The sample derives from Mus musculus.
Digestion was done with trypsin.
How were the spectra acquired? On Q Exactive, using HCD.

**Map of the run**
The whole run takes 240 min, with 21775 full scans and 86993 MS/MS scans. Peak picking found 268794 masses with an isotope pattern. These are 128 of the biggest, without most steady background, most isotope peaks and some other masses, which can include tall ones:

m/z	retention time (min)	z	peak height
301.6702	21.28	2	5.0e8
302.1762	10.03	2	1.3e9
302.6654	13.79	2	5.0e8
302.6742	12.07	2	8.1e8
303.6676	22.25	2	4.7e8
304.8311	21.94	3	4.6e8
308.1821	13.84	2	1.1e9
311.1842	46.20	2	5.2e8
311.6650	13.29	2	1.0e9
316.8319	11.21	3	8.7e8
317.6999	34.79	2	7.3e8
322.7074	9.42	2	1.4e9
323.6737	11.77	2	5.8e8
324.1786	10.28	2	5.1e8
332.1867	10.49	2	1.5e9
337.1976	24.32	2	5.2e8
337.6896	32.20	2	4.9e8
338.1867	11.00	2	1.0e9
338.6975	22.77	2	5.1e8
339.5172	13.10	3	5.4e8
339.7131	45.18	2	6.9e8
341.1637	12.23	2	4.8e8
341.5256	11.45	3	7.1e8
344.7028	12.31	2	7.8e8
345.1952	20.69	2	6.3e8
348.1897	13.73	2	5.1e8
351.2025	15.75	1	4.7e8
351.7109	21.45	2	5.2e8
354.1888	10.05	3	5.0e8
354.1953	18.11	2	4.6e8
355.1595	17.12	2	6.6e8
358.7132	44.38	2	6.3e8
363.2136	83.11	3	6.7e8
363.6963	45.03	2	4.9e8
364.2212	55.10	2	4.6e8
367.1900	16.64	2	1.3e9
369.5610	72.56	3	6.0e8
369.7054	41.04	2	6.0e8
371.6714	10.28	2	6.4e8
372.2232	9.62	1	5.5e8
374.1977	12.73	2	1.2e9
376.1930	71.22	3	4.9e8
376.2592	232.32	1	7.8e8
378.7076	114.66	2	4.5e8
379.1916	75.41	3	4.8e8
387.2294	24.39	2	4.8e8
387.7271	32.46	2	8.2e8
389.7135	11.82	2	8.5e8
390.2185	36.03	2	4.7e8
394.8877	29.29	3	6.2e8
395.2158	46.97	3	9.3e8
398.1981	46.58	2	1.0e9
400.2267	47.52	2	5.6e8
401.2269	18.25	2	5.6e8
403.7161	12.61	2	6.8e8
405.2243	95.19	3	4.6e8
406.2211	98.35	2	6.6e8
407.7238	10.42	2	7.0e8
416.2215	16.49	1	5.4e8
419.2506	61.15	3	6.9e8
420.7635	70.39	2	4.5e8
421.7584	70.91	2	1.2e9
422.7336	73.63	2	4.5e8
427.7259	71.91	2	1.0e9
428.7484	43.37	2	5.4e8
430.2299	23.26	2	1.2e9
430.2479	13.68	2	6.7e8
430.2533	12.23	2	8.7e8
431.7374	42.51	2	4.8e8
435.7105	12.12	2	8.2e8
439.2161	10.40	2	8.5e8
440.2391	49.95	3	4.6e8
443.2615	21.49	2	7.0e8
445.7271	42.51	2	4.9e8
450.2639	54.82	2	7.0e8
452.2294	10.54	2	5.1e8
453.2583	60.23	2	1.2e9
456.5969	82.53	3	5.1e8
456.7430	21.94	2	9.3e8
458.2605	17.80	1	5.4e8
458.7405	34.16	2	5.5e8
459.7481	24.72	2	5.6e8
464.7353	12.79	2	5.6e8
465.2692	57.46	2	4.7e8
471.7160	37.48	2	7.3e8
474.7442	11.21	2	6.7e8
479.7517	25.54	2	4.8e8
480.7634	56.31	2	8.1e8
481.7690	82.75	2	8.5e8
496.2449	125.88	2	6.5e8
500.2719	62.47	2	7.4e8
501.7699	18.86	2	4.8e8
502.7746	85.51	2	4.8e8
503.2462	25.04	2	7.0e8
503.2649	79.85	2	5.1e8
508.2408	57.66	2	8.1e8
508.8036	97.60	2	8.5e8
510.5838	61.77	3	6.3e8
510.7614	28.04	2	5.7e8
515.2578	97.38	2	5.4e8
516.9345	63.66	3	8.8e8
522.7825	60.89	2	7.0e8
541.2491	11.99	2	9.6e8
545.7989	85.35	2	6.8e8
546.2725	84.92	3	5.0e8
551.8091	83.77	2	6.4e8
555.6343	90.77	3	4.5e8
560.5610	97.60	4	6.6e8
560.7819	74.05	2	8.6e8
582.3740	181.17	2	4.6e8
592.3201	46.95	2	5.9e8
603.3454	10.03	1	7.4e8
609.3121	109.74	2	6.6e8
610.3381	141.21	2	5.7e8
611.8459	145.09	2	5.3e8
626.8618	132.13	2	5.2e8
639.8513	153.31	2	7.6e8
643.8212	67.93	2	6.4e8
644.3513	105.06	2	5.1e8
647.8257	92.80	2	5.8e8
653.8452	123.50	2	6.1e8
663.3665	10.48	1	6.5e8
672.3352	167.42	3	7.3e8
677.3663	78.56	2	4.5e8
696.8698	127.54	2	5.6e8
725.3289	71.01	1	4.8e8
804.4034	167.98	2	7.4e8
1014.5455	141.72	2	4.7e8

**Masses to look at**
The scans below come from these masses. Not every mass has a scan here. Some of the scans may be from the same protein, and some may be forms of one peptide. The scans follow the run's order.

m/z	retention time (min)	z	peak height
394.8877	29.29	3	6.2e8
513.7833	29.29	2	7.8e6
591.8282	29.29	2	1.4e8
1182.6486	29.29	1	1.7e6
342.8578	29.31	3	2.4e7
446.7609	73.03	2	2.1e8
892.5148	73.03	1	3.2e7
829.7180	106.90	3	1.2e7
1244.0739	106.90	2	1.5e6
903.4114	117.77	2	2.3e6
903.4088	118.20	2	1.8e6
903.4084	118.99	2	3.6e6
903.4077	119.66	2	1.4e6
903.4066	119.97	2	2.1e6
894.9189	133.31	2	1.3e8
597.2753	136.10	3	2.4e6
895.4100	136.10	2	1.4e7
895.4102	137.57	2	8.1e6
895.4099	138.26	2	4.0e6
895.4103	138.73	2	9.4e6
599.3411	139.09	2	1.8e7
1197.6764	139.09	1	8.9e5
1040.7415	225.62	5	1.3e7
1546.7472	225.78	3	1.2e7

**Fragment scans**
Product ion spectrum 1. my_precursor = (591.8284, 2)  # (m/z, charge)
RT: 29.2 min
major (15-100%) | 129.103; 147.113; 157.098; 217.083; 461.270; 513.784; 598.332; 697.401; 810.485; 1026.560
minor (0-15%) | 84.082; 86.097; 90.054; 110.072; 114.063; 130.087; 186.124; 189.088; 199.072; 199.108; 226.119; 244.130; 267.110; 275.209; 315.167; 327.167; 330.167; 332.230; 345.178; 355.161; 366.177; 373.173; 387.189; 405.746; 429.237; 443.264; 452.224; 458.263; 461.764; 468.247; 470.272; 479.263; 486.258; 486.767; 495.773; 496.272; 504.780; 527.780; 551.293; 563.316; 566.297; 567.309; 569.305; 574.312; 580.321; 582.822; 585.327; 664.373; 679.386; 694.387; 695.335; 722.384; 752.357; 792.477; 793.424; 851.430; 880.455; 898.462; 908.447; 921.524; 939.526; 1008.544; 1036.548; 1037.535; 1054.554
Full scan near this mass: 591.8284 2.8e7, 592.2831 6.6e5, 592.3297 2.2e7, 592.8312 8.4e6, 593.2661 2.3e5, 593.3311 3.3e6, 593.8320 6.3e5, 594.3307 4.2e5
Ranked matches:
1. GVSEIVHEGKK (prob. 99%)
Protein: Fatty acid-binding protein, liver (Fabp1, P12710)
Peak labels:
147.113 → y1
275.209 → y2
332.230 → y3
461.270 → y4
598.332 → y5
697.401 → y6
810.485 → y7
405.746 → y7^2+
939.526 → y8
470.272 → y8^2+
1026.560 → y9
513.784 → y9^2+
563.316 → y10^2+
157.098 → b2
244.130 → b3
373.173 → b4
486.258 → b5
585.327 → b6
722.384 → b7
851.430 → b8
908.447 → b9
1036.548 → b10
130.087 → y1-NH3
443.264 → y4-H2O
580.321 → y5-H2O
679.386 → y6-H2O
792.477 → y7-H2O
921.524 → y8-H2O
1008.544 → y9-H2O
504.780 → y9-H2O^2+
226.119 → b3-H2O
355.161 → b4-H2O
468.247 → b5-H2O
567.309 → b6-H2O
129.103 → a2
345.178 → a4
458.263 → a5
694.387 → a7
880.455 → a9
582.822 → p-H2O^2+
186.124 → internal GK
189.088 → internal SE-CO
199.072 → internal SE-H2O
217.083 → internal SE
267.110 → internal HE
315.167 → internal EGK
330.167 → internal SEI
366.177 → internal VHE
429.237 → internal VSEI
452.224 → internal HEGK
479.263 → internal EIVH
84.082 → Imm-K-NH3
86.097 → Imm-L/I
110.072 → Imm-H

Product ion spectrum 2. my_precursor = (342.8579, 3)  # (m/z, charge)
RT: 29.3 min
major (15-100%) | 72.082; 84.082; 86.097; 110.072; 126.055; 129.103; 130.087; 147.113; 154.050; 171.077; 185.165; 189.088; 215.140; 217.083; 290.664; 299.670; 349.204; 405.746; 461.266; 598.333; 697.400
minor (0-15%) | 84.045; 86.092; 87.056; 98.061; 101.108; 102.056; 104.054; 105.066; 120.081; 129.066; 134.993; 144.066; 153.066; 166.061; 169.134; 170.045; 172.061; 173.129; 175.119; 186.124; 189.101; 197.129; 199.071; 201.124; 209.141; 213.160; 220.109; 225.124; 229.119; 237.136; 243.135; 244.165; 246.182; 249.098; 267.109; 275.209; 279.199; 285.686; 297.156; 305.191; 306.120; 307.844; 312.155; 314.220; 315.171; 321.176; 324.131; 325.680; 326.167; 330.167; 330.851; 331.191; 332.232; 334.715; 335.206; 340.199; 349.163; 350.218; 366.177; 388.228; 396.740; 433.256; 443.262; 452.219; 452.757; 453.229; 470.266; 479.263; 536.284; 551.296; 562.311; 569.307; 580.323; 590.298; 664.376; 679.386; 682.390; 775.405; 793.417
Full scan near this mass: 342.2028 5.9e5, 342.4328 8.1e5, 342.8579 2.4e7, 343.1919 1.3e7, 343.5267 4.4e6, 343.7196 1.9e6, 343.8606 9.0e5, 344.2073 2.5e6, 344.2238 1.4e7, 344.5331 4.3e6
Against scan 1, this peptide measures about 156.09 Da lighter. The two peak together, so the shorter may have broken off the longer in the ion source. The peaks in common include that scan's y1, y2, y3, y5, y6, y7^2+ and y8^2+. Moved by the same mass: scan 1's b4 to 217.083 (b2 here), b5 to 330.167 (b3 here).
Ranked matches:
1. SEIVHEGKK (prob. 99%)
Protein: Fatty acid-binding protein, liver (Fabp1, P12710)
Peak labels:
147.113 → y1
275.209 → y2
332.232 → y3
598.333 → y5
299.670 → y5^2+
697.400 → y6
349.204 → y6^2+
405.746 → y7^2+
470.266 → y8^2+
217.083 → b2
330.167 → b3
129.103 → y1-H2O
130.087 → y1-NH3
314.220 → y3-H2O
443.262 → y4-H2O
580.323 → y5-H2O
290.664 → y5-H2O^2+
679.386 → y6-H2O
340.199 → y6-H2O^2+
396.740 → y7-H2O^2+
199.071 → b2-H2O
312.155 → b3-H2O
189.088 → a2
185.165 → internal IV-CO
186.124 → internal GK
209.141 → internal VH-CO
213.160 → internal IV
215.140 → internal EI-CO
225.124 → internal EI-H2O
237.136 → internal VH
243.135 → internal EI
249.098 → internal HE-H2O
267.109 → internal HE
306.120 → internal HEG-H2O
324.131 → internal HEG
350.218 → internal IVH
366.177 → internal VHE
479.263 → internal EIVH
72.082 → Imm-V
84.045 → Imm-E-H2O
84.082 → Imm-K-NH3
86.097 → Imm-L/I
101.108 → Imm-K
102.056 → Imm-E
110.072 → Imm-H

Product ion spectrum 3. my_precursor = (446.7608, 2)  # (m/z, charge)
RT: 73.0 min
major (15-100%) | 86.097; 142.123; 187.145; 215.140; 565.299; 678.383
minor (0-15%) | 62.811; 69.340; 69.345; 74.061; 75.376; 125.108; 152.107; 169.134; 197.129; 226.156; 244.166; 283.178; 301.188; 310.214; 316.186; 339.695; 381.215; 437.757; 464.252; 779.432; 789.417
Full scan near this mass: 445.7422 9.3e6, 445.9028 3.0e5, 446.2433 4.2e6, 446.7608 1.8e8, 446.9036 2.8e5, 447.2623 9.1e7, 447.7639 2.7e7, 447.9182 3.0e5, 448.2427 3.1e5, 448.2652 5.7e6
Ranked matches:
1. LTITYGPK (prob. 99%)
Protein: Fatty acid-binding protein, liver (Fabp1, P12710)
Peak labels:
244.166 → y2
301.188 → y3
464.252 → y4
565.299 → y5
678.383 → y6
339.695 → y6^2+
779.432 → y7
215.140 → b2
226.156 → y2-H2O
283.178 → y3-H2O
381.215 → y7-H2O^2+
197.129 → b2-H2O
310.214 → b3-H2O
187.145 → a2
437.757 → p-H2O^2+
316.186 → internal TIT
74.061 → Imm-T
86.097 → Imm-L/I

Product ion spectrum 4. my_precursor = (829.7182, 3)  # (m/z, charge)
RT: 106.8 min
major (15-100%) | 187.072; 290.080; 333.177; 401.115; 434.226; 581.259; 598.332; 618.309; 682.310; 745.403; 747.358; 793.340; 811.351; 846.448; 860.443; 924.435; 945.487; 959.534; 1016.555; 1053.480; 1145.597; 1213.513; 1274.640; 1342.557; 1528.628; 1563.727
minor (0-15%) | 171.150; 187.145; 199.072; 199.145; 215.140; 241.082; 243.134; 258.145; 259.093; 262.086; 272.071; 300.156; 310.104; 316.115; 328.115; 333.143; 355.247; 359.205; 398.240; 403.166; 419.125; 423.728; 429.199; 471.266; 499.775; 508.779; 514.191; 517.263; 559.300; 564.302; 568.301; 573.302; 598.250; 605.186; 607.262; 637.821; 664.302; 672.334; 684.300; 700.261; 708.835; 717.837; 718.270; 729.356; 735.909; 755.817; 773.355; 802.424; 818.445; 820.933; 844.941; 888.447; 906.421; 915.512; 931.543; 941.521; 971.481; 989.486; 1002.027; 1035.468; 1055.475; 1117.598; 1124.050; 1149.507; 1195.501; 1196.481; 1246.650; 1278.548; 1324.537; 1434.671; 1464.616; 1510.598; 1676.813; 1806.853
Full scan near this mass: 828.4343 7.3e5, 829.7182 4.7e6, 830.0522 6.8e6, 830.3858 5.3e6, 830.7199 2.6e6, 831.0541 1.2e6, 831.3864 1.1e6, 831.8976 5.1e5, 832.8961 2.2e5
Ranked matches:
1. VVRNEFTLGEEC[Carbamidomethyl]ELETM[Oxidation]TGEK (prob. 99%)
Protein: Fatty acid-binding protein, liver (Fabp1, P12710)
Peak labels:
333.177 → y3
434.226 → y4
581.259 → y5
682.310 → y6
811.351 → y7
924.435 → y8
1053.480 → y9
1213.513 → y10
607.262 → y10^2+
1342.557 → y11
1528.628 → y13
199.145 → b2
355.247 → b3
598.332 → b5
745.403 → b6
846.448 → b7
423.728 → b7^2+
959.534 → b8
1016.555 → b9
508.779 → b9^2+
1145.597 → b10
573.302 → b10^2+
1274.640 → b11
637.821 → b11^2+
1434.671 → b12
717.837 → b12^2+
1563.727 → b13
1676.813 → b14
258.145 → y2-H2O
517.263 → y5-CH4SO
618.309 → y6-CH4SO
664.302 → y6-H2O
333.143 → y6-NH3^2+
747.358 → y7-CH4SO
793.340 → y7-H2O
860.443 → y8-CH4SO
906.421 → y8-H2O
989.486 → y9-CH4SO
1035.468 → y9-H2O
1149.507 → y10-CH4SO
1195.501 → y10-H2O
1196.481 → y10-NH3
598.250 → y10-H2O^2+
1278.548 → y11-CH4SO
1324.537 → y11-H2O
1464.616 → y13-CH4SO
1510.598 → y13-H2O
941.521 → b8-H2O
471.266 → b8-H2O^2+
499.775 → b9-H2O^2+
564.302 → b10-H2O^2+
708.835 → b12-H2O^2+
773.355 → b13-H2O^2+
171.150 → a2
931.543 → a8
1117.598 → a10
1246.650 → a11
187.072 → internal GE
187.145 → internal TL-CO
215.140 → internal TL
241.082 → internal EE-H2O
243.134 → internal EL
259.093 → internal EE
262.086 → internal EC[Carbamidomethyl]-CO
272.071 → internal EC[Carbamidomethyl]-H2O
290.080 → internal EC[Carbamidomethyl]
300.156 → internal LGE
316.115 → internal GEE
401.115 → internal EEC[Carbamidomethyl]-H2O
403.166 → internal C[Carbamidomethyl]EL
419.125 → internal EEC[Carbamidomethyl]
429.199 → internal LGEE

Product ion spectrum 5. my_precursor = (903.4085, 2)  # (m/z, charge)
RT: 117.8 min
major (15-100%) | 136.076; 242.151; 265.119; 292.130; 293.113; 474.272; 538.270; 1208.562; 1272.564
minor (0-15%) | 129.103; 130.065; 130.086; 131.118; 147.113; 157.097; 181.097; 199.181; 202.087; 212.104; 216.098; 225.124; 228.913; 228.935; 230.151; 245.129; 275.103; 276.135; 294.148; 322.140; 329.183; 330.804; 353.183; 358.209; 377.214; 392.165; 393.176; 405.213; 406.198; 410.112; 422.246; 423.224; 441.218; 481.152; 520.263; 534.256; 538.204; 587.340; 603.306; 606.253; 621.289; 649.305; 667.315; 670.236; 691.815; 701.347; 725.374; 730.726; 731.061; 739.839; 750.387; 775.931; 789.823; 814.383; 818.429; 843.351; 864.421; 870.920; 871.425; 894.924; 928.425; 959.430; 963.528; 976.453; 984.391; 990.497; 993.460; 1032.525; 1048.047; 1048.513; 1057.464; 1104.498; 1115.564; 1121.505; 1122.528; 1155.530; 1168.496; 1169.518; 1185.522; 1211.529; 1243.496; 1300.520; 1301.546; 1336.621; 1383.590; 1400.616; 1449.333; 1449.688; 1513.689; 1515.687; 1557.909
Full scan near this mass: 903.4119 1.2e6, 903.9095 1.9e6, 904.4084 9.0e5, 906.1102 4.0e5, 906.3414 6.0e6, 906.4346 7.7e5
Ranked matches:
1. YQ[Deamidated]LQSQENFEPFM[Oxidation]K (prob. 98%)
Protein: Fatty acid-binding protein, liver (Fabp1, P12710)
Peak labels:
147.113 → y1
294.148 → y2
441.218 → y3
538.270 → y4
667.315 → y5
814.383 → y6
928.425 → y7
1057.464 → y8
1185.522 → y9
1272.564 → y10
1400.616 → y11
1513.689 → y12
293.113 → b2
406.198 → b3
534.256 → b4
621.289 → b5
129.103 → y1-H2O
130.086 → y1-NH3
230.151 → y2-CH4SO
276.135 → y2-H2O
474.272 → y4-CH4SO
520.263 → y4-H2O
649.305 → y5-H2O
750.387 → y6-CH4SO
864.421 → y7-CH4SO
1168.496 → y9-NH3
1208.562 → y10-CH4SO
1336.621 → y11-CH4SO
1383.590 → y11-NH3
275.103 → b2-H2O
265.119 → a2
216.098 → internal QS
242.151 → internal LQ
245.129 → internal PF
329.183 → internal LQS
392.165 → internal PFM[Oxidation]
136.076 → Imm-Y

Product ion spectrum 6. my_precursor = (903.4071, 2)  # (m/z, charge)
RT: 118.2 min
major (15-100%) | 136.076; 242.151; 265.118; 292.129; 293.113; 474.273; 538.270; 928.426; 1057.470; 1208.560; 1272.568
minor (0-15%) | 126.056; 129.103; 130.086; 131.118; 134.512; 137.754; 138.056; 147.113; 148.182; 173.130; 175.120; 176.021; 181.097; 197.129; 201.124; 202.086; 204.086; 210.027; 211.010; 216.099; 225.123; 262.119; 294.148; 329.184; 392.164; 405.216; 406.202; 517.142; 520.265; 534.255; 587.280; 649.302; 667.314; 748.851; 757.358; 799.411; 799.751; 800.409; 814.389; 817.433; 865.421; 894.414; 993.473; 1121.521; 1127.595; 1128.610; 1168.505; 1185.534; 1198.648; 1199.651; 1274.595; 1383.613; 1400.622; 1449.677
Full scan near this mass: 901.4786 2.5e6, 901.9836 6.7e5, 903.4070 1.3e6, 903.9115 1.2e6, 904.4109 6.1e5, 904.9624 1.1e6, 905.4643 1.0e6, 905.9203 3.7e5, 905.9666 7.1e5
Same precursor as scan 5 and at about the same time. Recurring here: scan 5's y4, y5, y6, y7, y8, y9, y10 and y11.
Ranked matches:
1. YQ[Deamidated]LQSQENFEPFM[Oxidation]K (prob. 98%)
Protein: Fatty acid-binding protein, liver (Fabp1, P12710)
Peak labels:
147.113 → y1
294.148 → y2
538.270 → y4
667.314 → y5
814.389 → y6
928.426 → y7
1057.470 → y8
1185.534 → y9
1272.568 → y10
1400.622 → y11
757.358 → y12^2+
293.113 → b2
406.202 → b3
534.255 → b4
129.103 → y1-H2O
130.086 → y1-NH3
474.273 → y4-CH4SO
649.302 → y5-H2O
993.473 → y8-CH4SO
1168.505 → y9-NH3
1208.560 → y10-CH4SO
1383.613 → y11-NH3
748.851 → y12-NH3^2+
265.118 → a2
894.414 → p-H2O^2+
216.099 → internal QS
242.151 → internal LQ
262.119 → internal NF
329.184 → internal LQS
392.164 → internal PFM[Oxidation]
136.076 → Imm-Y

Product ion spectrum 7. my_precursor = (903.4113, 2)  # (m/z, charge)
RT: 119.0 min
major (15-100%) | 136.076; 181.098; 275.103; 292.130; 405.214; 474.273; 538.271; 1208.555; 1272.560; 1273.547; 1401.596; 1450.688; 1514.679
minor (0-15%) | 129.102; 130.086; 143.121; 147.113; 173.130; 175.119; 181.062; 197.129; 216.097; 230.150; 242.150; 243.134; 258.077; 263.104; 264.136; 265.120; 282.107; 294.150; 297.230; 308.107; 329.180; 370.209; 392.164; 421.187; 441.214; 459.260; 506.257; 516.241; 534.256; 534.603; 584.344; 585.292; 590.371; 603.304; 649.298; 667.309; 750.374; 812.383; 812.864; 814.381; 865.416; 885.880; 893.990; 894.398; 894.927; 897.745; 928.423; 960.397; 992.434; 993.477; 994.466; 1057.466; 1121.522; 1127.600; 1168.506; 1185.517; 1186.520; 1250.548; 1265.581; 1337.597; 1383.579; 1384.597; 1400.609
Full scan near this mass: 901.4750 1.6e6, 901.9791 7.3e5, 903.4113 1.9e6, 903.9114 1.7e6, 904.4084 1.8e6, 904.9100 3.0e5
The same precursor as scan 5. A modification may sit on another residue here, which would move the fragments between the two sites. Shared peaks include that scan's y3, y4, y5, y6, y7, y8, y9 and y10.
Ranked matches:
1. YQLQ[Deamidated]SQENFEPFM[Oxidation]K (prob. 98%)
Protein: Fatty acid-binding protein, liver (Fabp1, P12710)
Peak labels:
147.113 → y1
294.150 → y2
441.214 → y3
538.271 → y4
667.309 → y5
814.381 → y6
928.423 → y7
1057.466 → y8
1185.517 → y9
1272.560 → y10
1401.596 → y11
1514.679 → y12
292.130 → b2
405.214 → b3
534.256 → b4
992.434 → b8
129.102 → y1-H2O
130.086 → y1-NH3
230.150 → y2-CH4SO
474.273 → y4-CH4SO
649.298 → y5-H2O
1121.522 → y9-CH4SO
1168.506 → y9-NH3
1208.555 → y10-CH4SO
1337.597 → y11-CH4SO
1383.579 → y11-H2O
1450.688 → y12-CH4SO
812.864 → y13-H2O^2+
275.103 → b2-NH3
516.241 → b4-H2O
264.136 → a2
506.257 → a4
894.398 → p-H2O^2+
216.097 → internal SQ
242.150 → internal QL
243.134 → internal LQ[Deamidated]
392.164 → internal PFM[Oxidation]
136.076 → Imm-Y
1186.520 → y9 isotope

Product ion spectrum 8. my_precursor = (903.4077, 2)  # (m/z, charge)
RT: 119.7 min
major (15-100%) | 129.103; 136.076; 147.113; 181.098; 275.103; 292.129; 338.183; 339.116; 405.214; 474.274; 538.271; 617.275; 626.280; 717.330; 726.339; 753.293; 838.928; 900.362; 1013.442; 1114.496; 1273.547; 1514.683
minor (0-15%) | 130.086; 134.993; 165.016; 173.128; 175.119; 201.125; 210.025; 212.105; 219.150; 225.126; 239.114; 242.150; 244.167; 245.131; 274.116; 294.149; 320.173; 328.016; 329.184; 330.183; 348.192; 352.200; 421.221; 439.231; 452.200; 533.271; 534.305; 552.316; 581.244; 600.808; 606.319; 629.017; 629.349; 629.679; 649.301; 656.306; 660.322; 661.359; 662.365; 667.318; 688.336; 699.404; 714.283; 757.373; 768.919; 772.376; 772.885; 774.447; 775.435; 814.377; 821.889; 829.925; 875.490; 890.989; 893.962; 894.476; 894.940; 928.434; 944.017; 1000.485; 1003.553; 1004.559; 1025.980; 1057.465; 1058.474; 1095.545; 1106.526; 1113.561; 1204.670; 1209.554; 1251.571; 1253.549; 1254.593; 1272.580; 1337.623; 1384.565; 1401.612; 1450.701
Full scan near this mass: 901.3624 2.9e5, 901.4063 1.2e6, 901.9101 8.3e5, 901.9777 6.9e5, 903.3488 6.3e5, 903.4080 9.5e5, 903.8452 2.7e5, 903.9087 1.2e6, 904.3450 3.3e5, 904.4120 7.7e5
Same precursor as scan 6, but 2 min later. A modification may sit on another residue here, which would move the fragments between the two sites. Recurring here: scan 6's y1, y2, y4, y5, y6, y7 and y8.
Ranked matches:
1. YQLQSQ[Deamidated]ENFEPFM[Oxidation]K (prob. 98%)
Protein: Fatty acid-binding protein, liver (Fabp1, P12710)
Peak labels:
147.113 → y1
294.149 → y2
538.271 → y4
667.318 → y5
814.377 → y6
928.434 → y7
1057.465 → y8
1273.547 → y10
1401.612 → y11
1514.683 → y12
821.889 → y13^2+
292.129 → b2
405.214 → b3
533.271 → b4
129.103 → y1-H2O
130.086 → y1-NH3
474.274 → y4-CH4SO
649.301 → y5-H2O
1384.565 → y11-NH3
274.116 → b2-H2O
275.103 → b2-NH3
329.184 → internal LQS
136.076 → Imm-Y
1058.474 → y8 isotope

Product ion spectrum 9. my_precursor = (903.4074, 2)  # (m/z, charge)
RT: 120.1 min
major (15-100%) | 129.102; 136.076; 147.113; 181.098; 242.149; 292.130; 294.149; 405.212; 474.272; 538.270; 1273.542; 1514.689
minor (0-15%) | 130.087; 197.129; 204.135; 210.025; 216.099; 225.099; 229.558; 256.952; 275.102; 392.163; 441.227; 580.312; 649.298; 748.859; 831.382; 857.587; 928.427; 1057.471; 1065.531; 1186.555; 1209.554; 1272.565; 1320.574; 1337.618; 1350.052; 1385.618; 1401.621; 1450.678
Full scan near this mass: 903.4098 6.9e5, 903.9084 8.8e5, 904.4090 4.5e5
The same precursor as scan 8 and at about the same time. Recurring here: scan 8's b3, y1, y2, y4, y7, y8, y10 and y12.
Ranked matches:
1. YQLQSQ[Deamidated]ENFEPFM[Oxidation]K (prob. 80%)
2. YQLQ[Deamidated]SQENFEPFM[Oxidation]K (prob. 20%)
Too few site-determining ions to place the modification firmly.
Protein: Fatty acid-binding protein, liver (Fabp1, P12710)
Peak labels (best match):
147.113 → y1
294.149 → y2
538.270 → y4
928.427 → y7
1057.471 → y8
1273.542 → y10
1514.689 → y12
292.130 → b2
405.212 → b3
129.102 → y1-H2O
130.087 → y1-NH3
474.272 → y4-CH4SO
649.298 → y5-H2O
275.102 → b2-NH3
216.099 → internal QS
242.149 → internal QL
392.163 → internal PFM[Oxidation]
136.076 → Imm-Y

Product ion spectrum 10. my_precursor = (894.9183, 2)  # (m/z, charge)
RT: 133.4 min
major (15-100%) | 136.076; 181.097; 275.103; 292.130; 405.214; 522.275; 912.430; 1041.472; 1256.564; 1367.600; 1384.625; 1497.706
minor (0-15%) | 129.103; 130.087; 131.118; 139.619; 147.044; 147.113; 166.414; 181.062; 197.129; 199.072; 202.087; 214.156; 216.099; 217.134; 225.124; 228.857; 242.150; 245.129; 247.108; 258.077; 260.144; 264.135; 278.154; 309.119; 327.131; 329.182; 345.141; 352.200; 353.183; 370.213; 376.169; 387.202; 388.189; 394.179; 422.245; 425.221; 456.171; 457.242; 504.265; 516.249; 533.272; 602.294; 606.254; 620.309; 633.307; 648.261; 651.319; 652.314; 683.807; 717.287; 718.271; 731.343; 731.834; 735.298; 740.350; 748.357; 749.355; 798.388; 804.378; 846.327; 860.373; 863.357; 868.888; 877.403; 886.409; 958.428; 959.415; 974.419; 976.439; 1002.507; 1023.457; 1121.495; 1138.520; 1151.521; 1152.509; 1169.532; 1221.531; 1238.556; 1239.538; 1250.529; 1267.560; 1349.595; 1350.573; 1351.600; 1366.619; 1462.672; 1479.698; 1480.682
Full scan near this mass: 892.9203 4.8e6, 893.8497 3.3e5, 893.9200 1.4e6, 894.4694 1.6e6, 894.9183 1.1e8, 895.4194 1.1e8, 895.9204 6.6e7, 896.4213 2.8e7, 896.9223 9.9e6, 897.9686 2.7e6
Relative to scan 8, this peptide measures about 16.98 Da lighter. Recurring here: that scan's b2, b3, b4 and y1. Moved by the same mass: that scan's y10 to 1256.564, y11 to 1384.625, y12 to 1497.706.
Ranked matches:
1. YQLQSQENFEPFMK (prob. 99%)
Protein: Fatty acid-binding protein, liver (Fabp1, P12710)
Peak labels:
147.113 → y1
278.154 → y2
425.221 → y3
522.275 → y4
651.319 → y5
798.388 → y6
912.430 → y7
1041.472 → y8
1169.532 → y9
1256.564 → y10
1384.625 → y11
1497.706 → y12
749.355 → y12^2+
292.130 → b2
405.214 → b3
533.272 → b4
620.309 → b5
748.357 → b6
877.403 → b7
1138.520 → b9
1267.560 → b10
129.103 → y1-H2O
130.087 → y1-NH3
260.144 → y2-H2O
504.265 → y4-H2O
633.307 → y5-H2O
1023.457 → y8-H2O
1151.521 → y9-H2O
1152.509 → y9-NH3
1238.556 → y10-H2O
1239.538 → y10-NH3
1366.619 → y11-H2O
1367.600 → y11-NH3
683.807 → y11-H2O^2+
1479.698 → y12-H2O
1480.682 → y12-NH3
740.350 → y12-H2O^2+
804.378 → y13-H2O^2+
275.103 → b2-NH3
387.202 → b3-H2O
388.189 → b3-NH3
516.249 → b4-NH3
602.294 → b5-H2O
731.343 → b6-NH3
860.373 → b7-NH3
974.419 → b8-NH3
1121.495 → b9-NH3
1250.529 → b10-NH3
264.135 → a2
886.409 → p-NH3^2+
214.156 → internal QL-CO
216.099 → internal QS
217.134 → internal PF-CO
242.150 → internal QL
245.129 → internal PF
327.131 → internal SQE-H2O
329.182 → internal LQS
345.141 → internal SQE
376.169 → internal PFM
457.242 → internal QLQS
136.076 → Imm-Y

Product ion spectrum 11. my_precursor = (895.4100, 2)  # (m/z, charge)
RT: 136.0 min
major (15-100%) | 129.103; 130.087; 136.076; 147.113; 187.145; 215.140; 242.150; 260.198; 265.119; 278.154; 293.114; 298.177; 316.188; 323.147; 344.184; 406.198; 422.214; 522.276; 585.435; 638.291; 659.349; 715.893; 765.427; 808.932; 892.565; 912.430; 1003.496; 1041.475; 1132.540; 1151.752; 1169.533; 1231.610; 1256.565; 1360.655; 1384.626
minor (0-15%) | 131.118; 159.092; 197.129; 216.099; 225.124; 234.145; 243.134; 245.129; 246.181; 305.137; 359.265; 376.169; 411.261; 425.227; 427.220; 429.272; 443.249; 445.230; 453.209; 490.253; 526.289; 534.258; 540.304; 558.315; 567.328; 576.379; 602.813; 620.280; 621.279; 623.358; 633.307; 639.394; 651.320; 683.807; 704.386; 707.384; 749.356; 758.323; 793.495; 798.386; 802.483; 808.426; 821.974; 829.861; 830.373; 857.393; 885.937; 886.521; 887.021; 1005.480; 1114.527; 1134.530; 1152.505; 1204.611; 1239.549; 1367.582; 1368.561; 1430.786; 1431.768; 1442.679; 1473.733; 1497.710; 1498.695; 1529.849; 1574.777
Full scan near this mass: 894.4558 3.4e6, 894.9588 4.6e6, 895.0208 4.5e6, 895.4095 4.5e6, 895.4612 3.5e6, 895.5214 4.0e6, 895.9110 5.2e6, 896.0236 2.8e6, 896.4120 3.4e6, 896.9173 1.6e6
Compared with scan 10, the neutral mass is about 0.98 Da heavier. Recurring here: that scan's y5, y6, y7, y8, y9, y10, y11 and y12. Moved by the same mass: that scan's b2 to 293.114, b3 to 406.198, b4 to 534.258, b6 to 749.356.
Ranked matches:
1. YQ[Deamidated]LQSQENFEPFMK (prob. 98%)
Protein: Fatty acid-binding protein, liver (Fabp1, P12710)
Peak labels:
147.113 → y1
278.154 → y2
425.227 → y3
522.276 → y4
651.320 → y5
798.386 → y6
912.430 → y7
1041.475 → y8
1169.533 → y9
1256.565 → y10
1384.626 → y11
1497.710 → y12
293.114 → b2
406.198 → b3
534.258 → b4
749.356 → b6
129.103 → y1-H2O
130.087 → y1-NH3
633.307 → y5-H2O
1152.505 → y9-NH3
1239.549 → y10-NH3
683.807 → y11-H2O^2+
265.119 → a2
376.169 → internal PFM
136.076 → Imm-Y

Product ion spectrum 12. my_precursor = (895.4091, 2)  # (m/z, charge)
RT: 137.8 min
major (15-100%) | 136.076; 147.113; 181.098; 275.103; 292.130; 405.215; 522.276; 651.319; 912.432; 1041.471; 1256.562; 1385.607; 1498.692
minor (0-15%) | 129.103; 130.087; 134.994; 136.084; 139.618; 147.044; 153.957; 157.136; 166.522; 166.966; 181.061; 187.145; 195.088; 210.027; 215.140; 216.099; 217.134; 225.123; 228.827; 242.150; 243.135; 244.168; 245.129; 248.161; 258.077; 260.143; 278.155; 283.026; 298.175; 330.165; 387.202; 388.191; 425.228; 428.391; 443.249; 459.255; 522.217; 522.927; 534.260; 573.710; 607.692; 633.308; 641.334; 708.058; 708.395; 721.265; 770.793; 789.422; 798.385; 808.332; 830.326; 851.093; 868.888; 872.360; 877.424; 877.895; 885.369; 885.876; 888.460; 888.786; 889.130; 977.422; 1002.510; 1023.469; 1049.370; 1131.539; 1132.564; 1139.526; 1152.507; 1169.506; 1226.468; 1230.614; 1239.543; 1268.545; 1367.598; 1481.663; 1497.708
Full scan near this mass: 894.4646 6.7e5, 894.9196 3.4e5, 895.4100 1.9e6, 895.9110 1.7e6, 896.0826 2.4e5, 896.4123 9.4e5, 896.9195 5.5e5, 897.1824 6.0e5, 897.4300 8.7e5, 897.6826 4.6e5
Same precursor as scan 11, but 2 min later. A modification may sit on another residue here, which would move the fragments between the two sites. Shared peaks include scan 11's y1, y2, y4, y5, y6, y7, y8 and y10.
Ranked matches:
1. YQLQ[Deamidated]SQENFEPFMK (prob. 99%)
Protein: Fatty acid-binding protein, liver (Fabp1, P12710)
Peak labels:
147.113 → y1
278.155 → y2
522.276 → y4
651.319 → y5
798.385 → y6
912.432 → y7
1041.471 → y8
1256.562 → y10
1385.607 → y11
1498.692 → y12
292.130 → b2
405.215 → b3
534.260 → b4
1268.545 → b10
129.103 → y1-H2O
130.087 → y1-NH3
260.143 → y2-H2O
633.308 → y5-H2O
1023.469 → y8-H2O
1152.507 → y9-NH3
1239.543 → y10-NH3
1367.598 → y11-H2O
1481.663 → y12-NH3
275.103 → b2-NH3
387.202 → b3-H2O
388.191 → b3-NH3
215.140 → internal LQ[Deamidated]-CO
216.099 → internal SQ
217.134 → internal PF-CO
242.150 → internal QL
243.135 → internal LQ[Deamidated]
245.129 → internal PF
330.165 → internal LQ[Deamidated]S
136.076 → Imm-Y

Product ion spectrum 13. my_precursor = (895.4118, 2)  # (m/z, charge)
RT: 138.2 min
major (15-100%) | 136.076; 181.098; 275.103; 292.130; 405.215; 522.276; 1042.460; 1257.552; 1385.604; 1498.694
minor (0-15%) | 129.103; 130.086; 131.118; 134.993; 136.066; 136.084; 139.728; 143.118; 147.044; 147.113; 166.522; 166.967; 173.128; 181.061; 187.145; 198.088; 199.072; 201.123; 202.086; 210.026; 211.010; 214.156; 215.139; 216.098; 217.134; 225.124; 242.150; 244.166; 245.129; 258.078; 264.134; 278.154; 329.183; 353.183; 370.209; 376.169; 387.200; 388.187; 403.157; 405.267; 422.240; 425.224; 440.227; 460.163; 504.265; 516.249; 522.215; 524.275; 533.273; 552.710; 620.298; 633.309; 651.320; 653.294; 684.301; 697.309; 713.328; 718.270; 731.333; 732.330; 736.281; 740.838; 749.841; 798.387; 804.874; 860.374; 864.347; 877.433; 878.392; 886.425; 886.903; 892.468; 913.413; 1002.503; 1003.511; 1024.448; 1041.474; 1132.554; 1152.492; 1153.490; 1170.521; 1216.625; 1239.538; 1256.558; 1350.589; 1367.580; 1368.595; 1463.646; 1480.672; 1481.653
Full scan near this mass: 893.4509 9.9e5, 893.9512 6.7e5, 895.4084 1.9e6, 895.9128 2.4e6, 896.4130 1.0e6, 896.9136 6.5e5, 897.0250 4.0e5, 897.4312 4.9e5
Same precursor as scan 11, but 2 min later. A modification may sit on another residue here, which would move the fragments between the two sites. The peaks in common include that scan's y1, y2, y3, y4, y5 and y6.
Ranked matches:
1. YQLQSQEN[Deamidated]FEPFMK (prob. 99%)
Protein: Fatty acid-binding protein, liver (Fabp1, P12710)
Peak labels:
147.113 → y1
278.154 → y2
425.224 → y3
522.276 → y4
651.320 → y5
798.387 → y6
913.413 → y7
1042.460 → y8
1170.521 → y9
1257.552 → y10
1385.604 → y11
1498.694 → y12
749.841 → y12^2+
292.130 → b2
405.215 → b3
533.273 → b4
620.298 → b5
129.103 → y1-H2O
130.086 → y1-NH3
504.265 → y4-H2O
633.309 → y5-H2O
1024.448 → y8-H2O
1153.490 → y9-NH3
1239.538 → y10-H2O
1368.595 → y11-NH3
684.301 → y11-H2O^2+
1480.672 → y12-H2O
1481.653 → y12-NH3
740.838 → y12-H2O^2+
804.874 → y13-H2O^2+
275.103 → b2-NH3
387.200 → b3-H2O
388.187 → b3-NH3
516.249 → b4-NH3
731.333 → b6-NH3
860.374 → b7-NH3
264.134 → a2
886.903 → p-NH3^2+
198.088 → internal QS-H2O
214.156 → internal QL-CO
216.098 → internal QS
217.134 → internal PF-CO
242.150 → internal QL
245.129 → internal PF
329.183 → internal LQS
370.209 → internal QLQ
376.169 → internal PFM
136.076 → Imm-Y

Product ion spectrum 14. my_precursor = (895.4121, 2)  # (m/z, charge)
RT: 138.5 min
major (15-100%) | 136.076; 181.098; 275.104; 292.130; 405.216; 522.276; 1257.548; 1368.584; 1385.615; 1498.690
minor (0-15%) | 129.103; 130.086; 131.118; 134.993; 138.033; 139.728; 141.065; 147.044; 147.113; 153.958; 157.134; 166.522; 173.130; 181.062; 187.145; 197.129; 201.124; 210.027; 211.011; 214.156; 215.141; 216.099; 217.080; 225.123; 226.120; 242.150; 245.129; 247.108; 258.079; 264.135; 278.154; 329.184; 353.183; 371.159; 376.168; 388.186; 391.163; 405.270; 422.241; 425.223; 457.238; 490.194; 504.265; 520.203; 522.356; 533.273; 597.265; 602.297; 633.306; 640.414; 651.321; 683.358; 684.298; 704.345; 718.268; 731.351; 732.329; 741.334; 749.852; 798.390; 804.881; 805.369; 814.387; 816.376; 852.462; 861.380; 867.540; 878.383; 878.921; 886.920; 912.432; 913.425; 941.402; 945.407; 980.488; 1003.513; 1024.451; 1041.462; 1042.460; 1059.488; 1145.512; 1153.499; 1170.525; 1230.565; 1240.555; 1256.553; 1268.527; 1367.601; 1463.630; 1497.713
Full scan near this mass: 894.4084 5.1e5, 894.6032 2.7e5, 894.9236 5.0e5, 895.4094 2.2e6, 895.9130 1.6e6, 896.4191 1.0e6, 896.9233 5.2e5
The same precursor as scan 13 and at about the same time. Recurring here: scan 13's y6, y7, y8, y9, y10, y11, y12 and y12^2+.
Ranked matches:
1. YQLQSQEN[Deamidated]FEPFMK (prob. 75%)
2. YQLQSQ[Deamidated]ENFEPFMK (prob. 20%)
Too few site-determining ions to place the modification firmly.
Protein: Fatty acid-binding protein, liver (Fabp1, P12710)
Peak labels (best match):
147.113 → y1
278.154 → y2
425.223 → y3
522.276 → y4
651.321 → y5
798.390 → y6
913.425 → y7
1042.460 → y8
1170.525 → y9
1257.548 → y10
1385.615 → y11
1498.690 → y12
749.852 → y12^2+
292.130 → b2
405.216 → b3
533.273 → b4
129.103 → y1-H2O
130.086 → y1-NH3
504.265 → y4-H2O
633.306 → y5-H2O
1024.451 → y8-H2O
1153.499 → y9-NH3
1367.601 → y11-H2O
1368.584 → y11-NH3
684.298 → y11-H2O^2+
741.334 → y12-NH3^2+
804.881 → y13-H2O^2+
805.369 → y13-NH3^2+
275.104 → b2-NH3
388.186 → b3-NH3
602.297 → b5-H2O
264.135 → a2
214.156 → internal QL-CO
216.099 → internal QS
242.150 → internal QL
245.129 → internal PF
329.184 → internal LQS
376.168 → internal PFM
457.238 → internal QLQS
520.203 → internal QEN[Deamidated]F
136.076 → Imm-Y

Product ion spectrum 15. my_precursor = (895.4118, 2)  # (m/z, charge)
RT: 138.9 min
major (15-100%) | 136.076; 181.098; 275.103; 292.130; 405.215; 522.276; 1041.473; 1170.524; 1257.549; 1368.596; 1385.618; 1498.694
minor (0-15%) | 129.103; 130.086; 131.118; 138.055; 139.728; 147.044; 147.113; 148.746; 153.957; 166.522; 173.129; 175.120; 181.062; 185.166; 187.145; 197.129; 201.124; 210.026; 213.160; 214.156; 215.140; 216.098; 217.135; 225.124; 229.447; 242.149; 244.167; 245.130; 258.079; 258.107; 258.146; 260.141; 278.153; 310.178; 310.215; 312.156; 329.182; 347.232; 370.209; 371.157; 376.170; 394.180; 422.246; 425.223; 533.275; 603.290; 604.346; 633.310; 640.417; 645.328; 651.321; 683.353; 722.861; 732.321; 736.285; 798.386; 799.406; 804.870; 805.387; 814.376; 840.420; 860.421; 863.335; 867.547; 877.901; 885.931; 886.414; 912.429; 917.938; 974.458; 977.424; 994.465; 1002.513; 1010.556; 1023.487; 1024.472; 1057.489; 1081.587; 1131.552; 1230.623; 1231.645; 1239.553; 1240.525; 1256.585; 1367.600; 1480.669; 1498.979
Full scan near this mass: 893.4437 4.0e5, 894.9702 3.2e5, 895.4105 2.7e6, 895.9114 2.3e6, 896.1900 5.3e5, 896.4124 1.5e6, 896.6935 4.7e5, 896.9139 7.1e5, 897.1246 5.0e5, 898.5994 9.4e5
Same precursor as scan 13. A modification may sit on another residue here, which would move the fragments between the two sites. Shared peaks include that scan's y3, y4, y5, y6, y9, y10, y11 and y12.
Ranked matches:
1. YQLQSQ[Deamidated]ENFEPFMK (prob. 99%)
Protein: Fatty acid-binding protein, liver (Fabp1, P12710)
Peak labels:
147.113 → y1
278.153 → y2
425.223 → y3
522.276 → y4
651.321 → y5
798.386 → y6
912.429 → y7
1041.473 → y8
1170.524 → y9
1257.549 → y10
1385.618 → y11
1498.694 → y12
292.130 → b2
405.215 → b3
533.275 → b4
129.103 → y1-H2O
130.086 → y1-NH3
633.310 → y5-H2O
1239.553 → y10-H2O
1240.525 → y10-NH3
1367.600 → y11-H2O
1368.596 → y11-NH3
1480.669 → y12-H2O
804.870 → y13-H2O^2+
275.103 → b2-NH3
732.321 → b6-NH3
886.414 → p-H2O^2+
214.156 → internal QL-CO
216.098 → internal QS
217.135 → internal PF-CO
242.149 → internal QL
245.130 → internal PF
329.182 → internal LQS
370.209 → internal QLQ
376.170 → internal PFM
136.076 → Imm-Y

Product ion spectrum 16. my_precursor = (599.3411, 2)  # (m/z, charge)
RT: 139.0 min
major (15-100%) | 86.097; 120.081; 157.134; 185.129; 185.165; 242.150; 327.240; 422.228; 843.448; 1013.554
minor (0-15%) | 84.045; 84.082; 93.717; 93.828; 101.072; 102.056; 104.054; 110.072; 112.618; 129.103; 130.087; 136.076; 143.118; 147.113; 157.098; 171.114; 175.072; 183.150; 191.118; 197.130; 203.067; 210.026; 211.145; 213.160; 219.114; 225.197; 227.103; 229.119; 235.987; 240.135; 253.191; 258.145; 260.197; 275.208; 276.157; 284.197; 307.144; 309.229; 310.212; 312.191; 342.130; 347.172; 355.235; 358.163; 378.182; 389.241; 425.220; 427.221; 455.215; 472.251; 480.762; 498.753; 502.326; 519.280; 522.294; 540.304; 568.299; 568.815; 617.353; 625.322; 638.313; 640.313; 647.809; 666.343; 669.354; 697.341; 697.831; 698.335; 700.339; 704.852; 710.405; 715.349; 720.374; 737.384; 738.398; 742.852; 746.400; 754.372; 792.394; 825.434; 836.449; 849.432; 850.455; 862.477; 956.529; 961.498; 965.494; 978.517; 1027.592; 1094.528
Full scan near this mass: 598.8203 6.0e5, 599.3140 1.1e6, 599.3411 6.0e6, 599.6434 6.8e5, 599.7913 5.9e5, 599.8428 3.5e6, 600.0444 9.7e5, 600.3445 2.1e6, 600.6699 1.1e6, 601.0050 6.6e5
Ranked matches:
1. AIGLPEDLIQ[Deamidated]K (prob. 99%)
Protein: Fatty acid-binding protein, liver (Fabp1, P12710)
Peak labels:
147.113 → y1
276.157 → y2
389.241 → y3
502.326 → y4
617.353 → y5
746.400 → y6
843.448 → y7
422.228 → y7^2+
956.529 → y8
1013.554 → y9
185.129 → b2
242.150 → b3
355.235 → b4
129.103 → y1-H2O
130.087 → y1-NH3
258.145 → y2-H2O
825.434 → y7-H2O
157.134 → a2
327.240 → a4
143.118 → internal IG-CO
171.114 → internal IG
183.150 → internal LP-CO
211.145 → internal LP
227.103 → internal PE
229.119 → internal DL
284.197 → internal IGL
342.130 → internal PED
358.163 → internal EDL
455.215 → internal LPED
568.299 → internal PEDLI
697.341 → internal PEDLIQ[Deamidated]
84.045 → Imm-E-H2O
84.082 → Imm-K-NH3
86.097 → Imm-L/I
102.056 → Imm-E

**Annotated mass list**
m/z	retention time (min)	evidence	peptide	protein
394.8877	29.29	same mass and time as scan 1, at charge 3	GVSEIVHEGKK	Fabp1
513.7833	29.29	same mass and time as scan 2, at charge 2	SEIVHEGKK	Fabp1
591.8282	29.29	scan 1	GVSEIVHEGKK	Fabp1
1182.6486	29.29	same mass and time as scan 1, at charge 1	GVSEIVHEGKK	Fabp1
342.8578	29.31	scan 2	SEIVHEGKK	Fabp1
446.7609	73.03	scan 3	LTITYGPK	Fabp1
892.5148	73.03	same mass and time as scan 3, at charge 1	LTITYGPK	Fabp1
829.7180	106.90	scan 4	VVRNEFTLGEEC[Carbamidomethyl]ELETM[Oxidation]TGEK	Fabp1
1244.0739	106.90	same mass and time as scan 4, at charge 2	VVRNEFTLGEEC[Carbamidomethyl]ELETM[Oxidation]TGEK	Fabp1
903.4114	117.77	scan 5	YQ[Deamidated]LQSQENFEPFM[Oxidation]K	Fabp1
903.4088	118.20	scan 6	YQ[Deamidated]LQSQENFEPFM[Oxidation]K	Fabp1
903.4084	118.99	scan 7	YQLQ[Deamidated]SQENFEPFM[Oxidation]K	Fabp1
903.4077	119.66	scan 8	YQLQSQ[Deamidated]ENFEPFM[Oxidation]K	Fabp1
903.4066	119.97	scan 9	YQLQSQ[Deamidated]ENFEPFM[Oxidation]K (site uncertain)	Fabp1
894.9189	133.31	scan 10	YQLQSQENFEPFMK	Fabp1
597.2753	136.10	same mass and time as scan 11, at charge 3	YQ[Deamidated]LQSQENFEPFMK	Fabp1
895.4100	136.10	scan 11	YQ[Deamidated]LQSQENFEPFMK	Fabp1
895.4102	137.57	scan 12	YQLQ[Deamidated]SQENFEPFMK	Fabp1
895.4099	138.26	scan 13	YQLQSQEN[Deamidated]FEPFMK	Fabp1
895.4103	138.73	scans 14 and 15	YQLQSQ[Deamidated]ENFEPFMK	Fabp1
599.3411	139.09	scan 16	AIGLPEDLIQ[Deamidated]K	Fabp1
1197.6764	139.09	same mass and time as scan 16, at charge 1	AIGLPEDLIQ[Deamidated]K	Fabp1
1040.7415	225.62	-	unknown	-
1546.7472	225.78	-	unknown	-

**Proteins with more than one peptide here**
- Scans 1, 2, 3, 4, 5, 6, 7, 8, 9, 10, 11, 12, 13, 14, 15 and 16: 6 peptides of Fatty acid-binding protein, liver (Fabp1, P12710). These scans cover residues 7-31, 37-47 and 50-78 of its 127 residues.